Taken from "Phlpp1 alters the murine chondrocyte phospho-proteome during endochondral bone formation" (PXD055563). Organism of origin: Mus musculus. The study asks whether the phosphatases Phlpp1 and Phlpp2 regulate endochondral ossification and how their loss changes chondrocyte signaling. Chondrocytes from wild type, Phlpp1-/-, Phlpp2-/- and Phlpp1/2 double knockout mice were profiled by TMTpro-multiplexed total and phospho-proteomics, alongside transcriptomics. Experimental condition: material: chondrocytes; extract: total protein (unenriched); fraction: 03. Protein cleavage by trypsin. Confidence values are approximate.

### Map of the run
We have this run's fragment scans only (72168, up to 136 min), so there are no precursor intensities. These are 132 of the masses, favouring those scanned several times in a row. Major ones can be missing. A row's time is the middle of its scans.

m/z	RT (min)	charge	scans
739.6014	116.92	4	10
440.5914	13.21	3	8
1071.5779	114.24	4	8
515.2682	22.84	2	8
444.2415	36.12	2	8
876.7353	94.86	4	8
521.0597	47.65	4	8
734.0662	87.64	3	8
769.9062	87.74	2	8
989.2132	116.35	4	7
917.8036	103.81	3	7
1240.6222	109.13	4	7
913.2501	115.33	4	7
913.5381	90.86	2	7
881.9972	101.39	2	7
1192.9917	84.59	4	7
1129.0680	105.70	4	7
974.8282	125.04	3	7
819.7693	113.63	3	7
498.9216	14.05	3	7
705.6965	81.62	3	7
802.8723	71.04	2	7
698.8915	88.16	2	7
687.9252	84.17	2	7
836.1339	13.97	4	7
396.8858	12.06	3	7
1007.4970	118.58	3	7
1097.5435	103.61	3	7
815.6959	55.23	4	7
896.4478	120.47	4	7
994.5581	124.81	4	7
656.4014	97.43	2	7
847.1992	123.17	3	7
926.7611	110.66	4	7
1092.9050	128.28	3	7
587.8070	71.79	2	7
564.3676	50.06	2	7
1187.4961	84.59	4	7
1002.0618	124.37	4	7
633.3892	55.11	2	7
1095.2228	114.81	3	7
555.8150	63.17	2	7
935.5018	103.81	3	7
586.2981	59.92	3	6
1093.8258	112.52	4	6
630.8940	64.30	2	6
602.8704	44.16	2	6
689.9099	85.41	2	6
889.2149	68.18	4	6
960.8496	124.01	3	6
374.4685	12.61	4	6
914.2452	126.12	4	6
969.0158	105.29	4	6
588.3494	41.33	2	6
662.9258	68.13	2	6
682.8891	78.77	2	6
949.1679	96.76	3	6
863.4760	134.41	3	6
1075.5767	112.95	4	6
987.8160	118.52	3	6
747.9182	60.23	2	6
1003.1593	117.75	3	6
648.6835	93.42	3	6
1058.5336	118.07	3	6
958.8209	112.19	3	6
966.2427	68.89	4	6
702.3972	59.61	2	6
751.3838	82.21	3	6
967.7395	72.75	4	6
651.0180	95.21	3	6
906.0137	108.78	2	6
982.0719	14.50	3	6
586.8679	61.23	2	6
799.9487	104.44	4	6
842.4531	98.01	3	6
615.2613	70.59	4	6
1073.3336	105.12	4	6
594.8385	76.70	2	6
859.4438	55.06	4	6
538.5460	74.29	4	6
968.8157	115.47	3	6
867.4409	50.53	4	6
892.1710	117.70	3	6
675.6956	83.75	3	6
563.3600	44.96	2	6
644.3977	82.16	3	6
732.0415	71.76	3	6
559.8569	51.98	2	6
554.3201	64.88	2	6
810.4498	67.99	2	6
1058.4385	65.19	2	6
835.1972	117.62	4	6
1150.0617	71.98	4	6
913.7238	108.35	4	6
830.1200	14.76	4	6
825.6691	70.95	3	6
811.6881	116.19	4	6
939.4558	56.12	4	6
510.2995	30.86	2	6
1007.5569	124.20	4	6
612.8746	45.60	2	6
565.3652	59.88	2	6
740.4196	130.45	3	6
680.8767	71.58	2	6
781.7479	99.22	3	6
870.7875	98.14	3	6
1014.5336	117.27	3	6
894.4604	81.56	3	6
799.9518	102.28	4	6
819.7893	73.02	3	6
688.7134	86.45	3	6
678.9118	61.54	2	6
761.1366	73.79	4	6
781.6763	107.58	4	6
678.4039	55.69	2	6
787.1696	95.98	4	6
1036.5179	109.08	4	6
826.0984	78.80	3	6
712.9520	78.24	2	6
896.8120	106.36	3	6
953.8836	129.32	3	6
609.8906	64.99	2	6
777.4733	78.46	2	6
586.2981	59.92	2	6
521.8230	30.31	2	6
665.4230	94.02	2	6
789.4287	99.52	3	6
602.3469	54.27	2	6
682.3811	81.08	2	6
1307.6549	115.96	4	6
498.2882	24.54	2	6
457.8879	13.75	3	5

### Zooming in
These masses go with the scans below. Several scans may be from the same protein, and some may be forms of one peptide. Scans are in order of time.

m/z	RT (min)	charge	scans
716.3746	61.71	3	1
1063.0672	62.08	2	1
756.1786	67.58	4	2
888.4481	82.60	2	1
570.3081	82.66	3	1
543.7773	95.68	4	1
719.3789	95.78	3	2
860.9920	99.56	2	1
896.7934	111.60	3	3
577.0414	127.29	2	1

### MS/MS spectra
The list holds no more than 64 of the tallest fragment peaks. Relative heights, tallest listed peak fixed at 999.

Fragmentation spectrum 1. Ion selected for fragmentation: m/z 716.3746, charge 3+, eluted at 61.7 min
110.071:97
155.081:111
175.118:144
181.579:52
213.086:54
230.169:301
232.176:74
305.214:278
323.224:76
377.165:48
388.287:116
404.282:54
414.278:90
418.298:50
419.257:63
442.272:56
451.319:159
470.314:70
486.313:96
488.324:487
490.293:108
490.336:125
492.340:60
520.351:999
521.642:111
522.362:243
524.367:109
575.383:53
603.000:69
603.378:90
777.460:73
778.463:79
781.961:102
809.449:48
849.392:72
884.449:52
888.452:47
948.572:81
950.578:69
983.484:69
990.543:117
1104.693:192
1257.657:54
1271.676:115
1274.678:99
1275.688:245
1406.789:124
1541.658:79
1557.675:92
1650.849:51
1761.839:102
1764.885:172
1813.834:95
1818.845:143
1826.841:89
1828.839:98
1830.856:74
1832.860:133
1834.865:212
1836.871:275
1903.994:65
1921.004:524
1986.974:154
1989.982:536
Ion assignments: 305.214 is tag ion | 451.319 is y1 | 1650.849 is y12-H2O
Candidate: [TMTpro]-SSSNTVESTSLYNK[TMTpro] and a sodium ion in place of a proton (+21.982 Da), position not fixed by the fragments
Certainty: 40%
Protein: Bifunctional glutamate/proline--tRNA ligase (Eprs1, Q8CGC7), if the peptide is right

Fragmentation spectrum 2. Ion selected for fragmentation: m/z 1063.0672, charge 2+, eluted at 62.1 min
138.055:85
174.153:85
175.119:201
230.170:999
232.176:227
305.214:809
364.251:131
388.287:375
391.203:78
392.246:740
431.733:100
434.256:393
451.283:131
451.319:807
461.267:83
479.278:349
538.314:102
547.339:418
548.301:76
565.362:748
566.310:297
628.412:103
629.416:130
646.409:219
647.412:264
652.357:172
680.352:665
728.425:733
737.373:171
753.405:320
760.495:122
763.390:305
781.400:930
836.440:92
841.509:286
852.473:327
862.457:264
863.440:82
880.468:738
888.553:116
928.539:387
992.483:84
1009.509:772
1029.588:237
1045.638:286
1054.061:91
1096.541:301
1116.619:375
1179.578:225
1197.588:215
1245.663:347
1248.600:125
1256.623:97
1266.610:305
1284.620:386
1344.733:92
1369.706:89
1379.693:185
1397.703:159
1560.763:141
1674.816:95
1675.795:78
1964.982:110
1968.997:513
Ion assignments: 305.214 is tag ion | 364.251 is a1 | 392.246 is b1 | 451.283 is a2 | 451.319 is y1 | 461.267 is b2-H2O | 479.278 is b2 | 538.314 is a3 | 548.301 is b3-H2O | 565.362 is y2 | 566.310 is b3 | 652.357 is a4 | 680.352 is b4 | 728.425 is y3 | 753.405 is a5 | 763.390 is b5-H2O | 781.400 is b5 | 841.509 is y4 | 852.473 is a6 | 862.457 is b6-H2O | 863.440 is b6-NH3 | 880.468 is b6 | 928.539 is y5 | 992.483 is b7-NH3 | 1009.509 is b7 | 1029.588 is y6 | 1054.061 is precursor-H2O++ | 1096.541 is b8 | 1116.619 is y7 | 1179.578 is b9-H2O | 1197.588 is b9 | 1245.663 is y8 | 1256.623 is a10 | 1266.610 is b10-H2O | 1284.620 is b10 | 1344.733 is y9 | 1369.706 is a11 | 1379.693 is b11-H2O | 1397.703 is b11 | 1560.763 is b12 | 1674.816 is b13
Candidate: [TMTpro]-SSSNTVESTSLYNK[TMTpro]
Certainty: 99%
Protein: Bifunctional glutamate/proline--tRNA ligase (Eprs1, Q8CGC7)

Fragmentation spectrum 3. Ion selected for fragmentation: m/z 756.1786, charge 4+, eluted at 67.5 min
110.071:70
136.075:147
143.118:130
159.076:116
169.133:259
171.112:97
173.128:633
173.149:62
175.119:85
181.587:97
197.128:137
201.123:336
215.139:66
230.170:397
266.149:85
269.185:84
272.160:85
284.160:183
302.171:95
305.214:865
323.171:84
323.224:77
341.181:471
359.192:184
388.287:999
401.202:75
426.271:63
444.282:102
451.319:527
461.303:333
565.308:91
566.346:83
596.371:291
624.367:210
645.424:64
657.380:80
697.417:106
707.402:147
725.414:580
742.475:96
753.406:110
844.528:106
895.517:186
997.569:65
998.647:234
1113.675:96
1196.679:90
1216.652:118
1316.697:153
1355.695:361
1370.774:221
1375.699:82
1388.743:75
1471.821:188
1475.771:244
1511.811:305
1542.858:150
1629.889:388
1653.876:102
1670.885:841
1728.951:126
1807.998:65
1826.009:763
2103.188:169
Ion assignments: 136.075 is immonium Y | 173.128 is a2 | 201.123 is b2 | 272.160 is int LTG | 284.160 is b3-H2O | 302.171 is b3 | 305.214 is tag ion | 341.181 is b4-H2O | 359.192 is b4 | 401.202 is int TGIE | 451.319 is y1 | 566.346 is y2 | 657.380 is y6++ | 707.402 is int EYK[TMTpro]-H2O | 725.414 is int EYK[TMTpro] | 998.647 is y3 | 1113.675 is y4 | 1196.679 is b8 | 1370.774 is y7 | 1471.821 is y8 | 1542.858 is y9 | 1629.889 is y10 | 1728.951 is y11 | 1807.998 is y12-H2O | 1826.009 is y12
Candidate: SLTGIEYK[TMTpro]PVSATGAEDK[TMTpro]DK[TMTpro]
Certainty: 99%
Protein: Bifunctional glutamate/proline--tRNA ligase (Eprs1, Q8CGC7)

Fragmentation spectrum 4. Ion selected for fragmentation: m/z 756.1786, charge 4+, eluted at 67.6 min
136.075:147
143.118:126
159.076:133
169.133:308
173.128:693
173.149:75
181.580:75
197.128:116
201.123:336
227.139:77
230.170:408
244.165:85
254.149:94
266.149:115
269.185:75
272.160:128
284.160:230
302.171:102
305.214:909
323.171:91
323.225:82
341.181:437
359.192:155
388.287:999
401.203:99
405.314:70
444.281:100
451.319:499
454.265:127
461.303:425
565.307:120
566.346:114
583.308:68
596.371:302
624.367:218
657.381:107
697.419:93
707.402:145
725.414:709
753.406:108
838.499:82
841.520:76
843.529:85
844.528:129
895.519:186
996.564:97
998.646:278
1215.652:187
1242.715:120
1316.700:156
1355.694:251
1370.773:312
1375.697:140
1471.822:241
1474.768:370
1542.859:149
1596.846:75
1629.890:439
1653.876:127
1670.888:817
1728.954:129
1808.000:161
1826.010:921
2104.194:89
Same precursor as scan 3 and at about the same time. The peaks in common include that scan's y3, y6++, y7, y8, y9, y10, y11 and y12.
Ion assignments: 136.075 is immonium Y | 173.128 is a2 | 201.123 is b2 | 254.149 is int LTG-H2O | 272.160 is int LTG | 284.160 is b3-H2O | 302.171 is b3 | 305.214 is tag ion | 341.181 is b4-H2O | 359.192 is b4 | 401.203 is int TGIE | 451.319 is y1 | 454.265 is b5-H2O | 566.346 is y2 | 583.308 is b6-H2O | 657.381 is y6++ | 707.402 is int EYK[TMTpro]-H2O | 725.414 is int EYK[TMTpro] | 838.499 is int IEYK[TMTpro] | 998.646 is y3 | 1242.715 is y5 | 1370.773 is y7 | 1471.822 is y8 | 1542.859 is y9 | 1629.890 is y10 | 1728.954 is y11 | 1808.000 is y12-H2O | 1826.010 is y12
Candidate: SLTGIEYK[TMTpro]PVSATGAEDK[TMTpro]DK[TMTpro]
Certainty: 99%
Protein: Bifunctional glutamate/proline--tRNA ligase (Eprs1, Q8CGC7)

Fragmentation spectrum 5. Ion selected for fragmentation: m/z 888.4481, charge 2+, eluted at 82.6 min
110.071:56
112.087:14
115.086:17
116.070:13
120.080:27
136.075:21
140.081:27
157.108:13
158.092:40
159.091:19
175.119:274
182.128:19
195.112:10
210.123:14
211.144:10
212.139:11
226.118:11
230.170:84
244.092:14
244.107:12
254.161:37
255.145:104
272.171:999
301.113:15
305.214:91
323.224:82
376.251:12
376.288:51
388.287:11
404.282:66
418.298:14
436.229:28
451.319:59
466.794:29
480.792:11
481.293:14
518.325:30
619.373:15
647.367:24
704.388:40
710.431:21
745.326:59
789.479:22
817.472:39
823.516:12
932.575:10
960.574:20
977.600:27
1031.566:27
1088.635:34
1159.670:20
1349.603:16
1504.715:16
Ion assignments: 112.087 is immonium R-NH3 | 157.108 is y1-H2O | 158.092 is y1-NH3 | 159.091 is immonium W | 175.119 is y1 | 244.092 is int NE | 244.107 is int GW | 254.161 is y2-H2O | 255.145 is y2-NH3 | 272.171 is y2 | 301.113 is int NEG | 305.214 is tag ion | 376.288 is a1 | 404.282 is b1 | 518.325 is b2 | 619.373 is a3 | 647.367 is b3 | 704.388 is b4 | 745.326 is y6 | 789.479 is a5 | 817.472 is b5 | 1031.566 is b7 | 1504.715 is b11
Candidate: [TMTpro]-VNEGLVDGWDDPR
Certainty: 99%
Protein: Bifunctional glutamate/proline--tRNA ligase (Eprs1, Q8CGC7)

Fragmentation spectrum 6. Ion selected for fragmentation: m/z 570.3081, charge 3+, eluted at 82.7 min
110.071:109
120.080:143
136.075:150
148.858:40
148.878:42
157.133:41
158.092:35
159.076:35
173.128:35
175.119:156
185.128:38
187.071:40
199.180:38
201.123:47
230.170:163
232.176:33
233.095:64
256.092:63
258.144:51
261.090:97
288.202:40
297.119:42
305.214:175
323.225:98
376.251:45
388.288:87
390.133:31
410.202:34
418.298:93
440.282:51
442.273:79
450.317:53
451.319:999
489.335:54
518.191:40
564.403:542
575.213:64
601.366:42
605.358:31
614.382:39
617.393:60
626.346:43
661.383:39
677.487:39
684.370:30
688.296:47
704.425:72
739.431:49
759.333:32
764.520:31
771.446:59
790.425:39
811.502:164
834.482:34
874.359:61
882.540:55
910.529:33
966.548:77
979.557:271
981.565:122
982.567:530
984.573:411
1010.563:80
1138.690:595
Ion assignments: 233.095 is a2 | 261.090 is b2 | 305.214 is tag ion | 390.133 is b3 | 451.319 is y1 | 518.191 is b4 | 564.403 is y2 | 575.213 is b5 | 677.487 is y3 | 688.296 is b6 | 759.333 is b7 | 764.520 is y4 | 874.359 is b8
Candidate: MEEQGLADASLLK[TMTpro]
Certainty: 99%
Protein: Ataxin-10 (Atxn10, P28658)

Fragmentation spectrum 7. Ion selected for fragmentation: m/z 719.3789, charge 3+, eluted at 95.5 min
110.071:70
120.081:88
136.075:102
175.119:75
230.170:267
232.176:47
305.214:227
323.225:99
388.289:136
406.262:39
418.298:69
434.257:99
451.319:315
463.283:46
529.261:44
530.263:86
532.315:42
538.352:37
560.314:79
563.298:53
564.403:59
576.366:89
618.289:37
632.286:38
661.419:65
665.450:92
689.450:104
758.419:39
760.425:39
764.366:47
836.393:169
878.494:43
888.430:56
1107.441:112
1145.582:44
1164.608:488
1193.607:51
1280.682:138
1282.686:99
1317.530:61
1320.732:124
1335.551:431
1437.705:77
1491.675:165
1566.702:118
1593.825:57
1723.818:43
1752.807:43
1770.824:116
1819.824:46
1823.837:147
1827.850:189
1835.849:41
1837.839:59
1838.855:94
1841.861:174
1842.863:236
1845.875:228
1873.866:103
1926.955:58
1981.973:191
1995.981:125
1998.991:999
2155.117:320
Ion assignments: 136.075 is immonium Y | 305.214 is tag ion | 406.262 is a1 | 434.257 is b1 | 451.319 is y1 | 563.298 is b2 | 564.403 is y2 | 665.450 is y3 | 836.393 is b5 | 1320.732 is y8 | 1491.675 is b10 | 1593.825 is y11
Candidate: [TMTpro]-EEASDYLELDTIK[TMTpro] plus a sodium ion in place of a proton (+21.982 Da), site not determined
Certainty: 90%
Protein: Endoplasmin (Hsp90b1, P08113)

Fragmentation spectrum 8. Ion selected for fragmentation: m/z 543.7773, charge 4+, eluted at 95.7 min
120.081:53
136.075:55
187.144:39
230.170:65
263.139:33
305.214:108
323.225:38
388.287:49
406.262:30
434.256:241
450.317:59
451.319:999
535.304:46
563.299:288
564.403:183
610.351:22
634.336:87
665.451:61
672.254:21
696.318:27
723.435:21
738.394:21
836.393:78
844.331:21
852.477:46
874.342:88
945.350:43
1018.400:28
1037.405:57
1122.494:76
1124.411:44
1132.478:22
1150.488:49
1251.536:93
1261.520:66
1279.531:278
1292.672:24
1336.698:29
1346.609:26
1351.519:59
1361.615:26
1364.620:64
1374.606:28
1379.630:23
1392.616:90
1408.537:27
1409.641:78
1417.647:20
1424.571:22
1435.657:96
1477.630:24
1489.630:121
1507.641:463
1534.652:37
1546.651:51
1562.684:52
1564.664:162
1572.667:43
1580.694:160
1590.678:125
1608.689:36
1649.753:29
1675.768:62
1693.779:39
Relative to scan 7, this peptide measures about 15.97 Da heavier. Recurring here: that scan's b1, b2, y1, y2 and y3. Moved by the same mass: scan 7's b10 to 1507.641.
Ion assignments: 136.075 is immonium Y | 305.214 is tag ion | 406.262 is a1 | 434.256 is b1 | 451.319 is y1 | 535.304 is a2 | 563.299 is b2 | 564.403 is y2 | 634.336 is b3 | 665.451 is y3 | 874.342 is b5 | 1037.405 is b6 | 1122.494 is a7 | 1132.478 is b7-H2O | 1150.488 is b7 | 1251.536 is a8 | 1261.520 is b8-H2O | 1279.531 is b8 | 1364.620 is a9 | 1374.606 is b9-H2O | 1392.616 is b9 | 1489.630 is b10-H2O | 1507.641 is b10 | 1580.694 is a11 | 1590.678 is b11-H2O | 1608.689 is b11
Candidate: [TMTpro]-EEASDYLELDTIK[TMTpro], carrying a calcium ion in place of two protons (+37.947 Da) at an undetermined site
Certainty: 90%
Protein: Endoplasmin (Hsp90b1, P08113)

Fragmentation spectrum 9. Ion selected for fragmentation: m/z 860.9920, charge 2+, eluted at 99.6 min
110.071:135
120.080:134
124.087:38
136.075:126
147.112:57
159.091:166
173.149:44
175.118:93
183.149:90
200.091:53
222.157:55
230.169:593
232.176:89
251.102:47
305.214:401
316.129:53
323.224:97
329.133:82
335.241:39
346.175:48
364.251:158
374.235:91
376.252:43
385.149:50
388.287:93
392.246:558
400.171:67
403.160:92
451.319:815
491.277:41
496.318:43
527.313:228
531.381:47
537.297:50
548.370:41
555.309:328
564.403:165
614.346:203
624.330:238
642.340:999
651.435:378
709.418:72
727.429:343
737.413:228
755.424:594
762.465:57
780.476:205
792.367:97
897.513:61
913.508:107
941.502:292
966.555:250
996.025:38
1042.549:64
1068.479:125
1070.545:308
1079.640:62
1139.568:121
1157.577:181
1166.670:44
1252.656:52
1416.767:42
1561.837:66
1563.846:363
Ion assignments: 136.075 is immonium Y | 159.091 is immonium W | 251.102 is int YS | 305.214 is tag ion | 316.129 is int WE | 364.251 is a1 | 385.149 is int WES-H2O | 392.246 is b1 | 403.160 is int WES | 451.319 is y1 | 527.313 is a2 | 537.297 is b2-H2O | 555.309 is b2 | 564.403 is y2 | 614.346 is a3 | 624.330 is b3-H2O | 642.340 is b3 | 651.435 is y3 | 727.429 is a4 | 737.413 is b4-H2O | 755.424 is b4 | 762.465 is y4-H2O | 780.476 is y4 | 913.508 is a5 | 941.502 is b5 | 966.555 is y5 | 1042.549 is a6 | 1070.545 is b6 | 1079.640 is y6 | 1139.568 is b7-H2O | 1157.577 is b7 | 1166.670 is y7 | 1252.656 is b8-H2O
Candidate: [TMTpro]-SYSIWESIK[TMTpro]
Certainty: 99%
Protein: Bifunctional glutamate/proline--tRNA ligase (Eprs1, Q8CGC7)

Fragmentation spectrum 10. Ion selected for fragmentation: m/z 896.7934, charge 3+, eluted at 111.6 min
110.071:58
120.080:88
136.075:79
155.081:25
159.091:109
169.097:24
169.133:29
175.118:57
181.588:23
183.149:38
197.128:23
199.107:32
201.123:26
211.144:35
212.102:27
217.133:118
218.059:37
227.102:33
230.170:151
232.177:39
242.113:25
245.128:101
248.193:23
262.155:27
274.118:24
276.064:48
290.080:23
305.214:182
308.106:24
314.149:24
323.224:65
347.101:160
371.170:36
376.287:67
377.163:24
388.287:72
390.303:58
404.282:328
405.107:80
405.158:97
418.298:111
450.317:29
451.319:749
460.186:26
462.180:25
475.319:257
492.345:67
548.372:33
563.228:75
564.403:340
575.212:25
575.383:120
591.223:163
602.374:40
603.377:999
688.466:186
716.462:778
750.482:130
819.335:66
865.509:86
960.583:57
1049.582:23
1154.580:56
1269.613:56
Ion assignments: 120.080 is immonium F | 159.091 is immonium W | 183.149 is int IP-CO | 211.144 is int IP | 217.133 is int PF-CO | 218.059 is int C[Carbamidomethyl]G | 245.128 is int PF | 276.064 is int DC[Carbamidomethyl] | 290.080 is int C[Carbamidomethyl]E | 305.214 is tag ion | 308.106 is int FC[Carbamidomethyl] | 347.101 is int C[Carbamidomethyl]GE | 376.287 is a1 | 404.282 is b1 | 405.107 is int DC[Carbamidomethyl]E | 405.158 is int PFC[Carbamidomethyl] | 451.319 is y1 | 460.186 is int C[Carbamidomethyl]GEI | 462.180 is int PFC[Carbamidomethyl]G | 475.319 is b2 | 564.403 is y2 | 575.383 is a3 | 591.223 is int PFC[Carbamidomethyl]GE | 603.377 is b3 | 688.466 is a4 | 716.462 is b4 | 750.482 is y3 | 865.509 is y4 | 960.583 is b6 | 1154.580 is y6 | 1269.613 is y7
Candidate: [TMTpro]-VAQIPFC[Carbamidomethyl]GEIDC[Carbamidomethyl]EDWIK[TMTpro]
Certainty: 99%
Protein: Bifunctional glutamate/proline--tRNA ligase (Eprs1, Q8CGC7)

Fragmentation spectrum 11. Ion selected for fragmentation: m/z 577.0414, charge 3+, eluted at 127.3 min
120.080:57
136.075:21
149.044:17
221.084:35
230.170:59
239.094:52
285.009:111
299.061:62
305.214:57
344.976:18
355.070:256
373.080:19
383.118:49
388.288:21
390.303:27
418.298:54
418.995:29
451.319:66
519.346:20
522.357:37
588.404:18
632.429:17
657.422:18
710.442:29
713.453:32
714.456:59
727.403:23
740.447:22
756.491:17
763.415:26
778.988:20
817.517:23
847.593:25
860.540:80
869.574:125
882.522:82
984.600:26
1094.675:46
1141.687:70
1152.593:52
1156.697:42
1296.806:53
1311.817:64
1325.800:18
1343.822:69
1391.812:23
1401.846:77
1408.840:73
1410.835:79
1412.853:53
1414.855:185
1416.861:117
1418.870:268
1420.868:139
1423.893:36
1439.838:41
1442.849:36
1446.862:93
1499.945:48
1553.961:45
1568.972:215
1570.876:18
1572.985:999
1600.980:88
Ion assignments: 305.214 is tag ion | 390.303 is a1 | 418.298 is b1 | 451.319 is y1 | 519.346 is b2 | 522.357 is y2 | 632.429 is b3 | 847.593 is y5 | 882.522 is b5 | 984.600 is y6 | 1094.675 is b7 | 1311.817 is y9
Candidate: [TMTpro]-ITLLDIVIAK[TMTpro] with a sodium ion in place of a proton (+21.982 Da); the site is not settled
Certainty: 40%
Protein: Ataxin-10 (Atxn10, P28658), if the peptide is right

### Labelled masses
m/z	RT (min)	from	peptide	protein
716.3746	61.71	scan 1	[TMTpro]-SSSNTVESTSLYNK[TMTpro] plus a sodium ion in place of a proton (+21.982 Da), site not determined (only a guess)	Eprs1, if the peptide is right
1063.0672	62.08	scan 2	[TMTpro]-SSSNTVESTSLYNK[TMTpro]	Eprs1
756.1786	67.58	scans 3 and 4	SLTGIEYK[TMTpro]PVSATGAEDK[TMTpro]DK[TMTpro]	Eprs1
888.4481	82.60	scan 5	[TMTpro]-VNEGLVDGWDDPR	Eprs1
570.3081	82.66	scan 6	MEEQGLADASLLK[TMTpro]	Atxn10
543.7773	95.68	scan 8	[TMTpro]-EEASDYLELDTIK[TMTpro] plus a calcium ion in place of two protons (+37.947 Da), site not determined	Hsp90b1
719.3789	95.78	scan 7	[TMTpro]-EEASDYLELDTIK[TMTpro], carrying a sodium ion in place of a proton (+21.982 Da) at an undetermined site	Hsp90b1
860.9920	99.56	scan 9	[TMTpro]-SYSIWESIK[TMTpro]	Eprs1
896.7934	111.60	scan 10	[TMTpro]-VAQIPFC[Carbamidomethyl]GEIDC[Carbamidomethyl]EDWIK[TMTpro]	Eprs1
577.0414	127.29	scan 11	[TMTpro]-ITLLDIVIAK[TMTpro] with a sodium ion in place of a proton (+21.982 Da) (unlocalised) (only a guess)	Atxn10, if the peptide is right

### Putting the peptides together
- Scans 2, 3, 4, 5, 9 and 10: 5 peptides of Bifunctional glutamate/proline--tRNA ligase (Eprs1, Q8CGC7). These scans cover residues 442-454, 816-829, 944-963, 1053-1061 and 1442-1458 of its 1512 residues. Scan 1 may belong here too.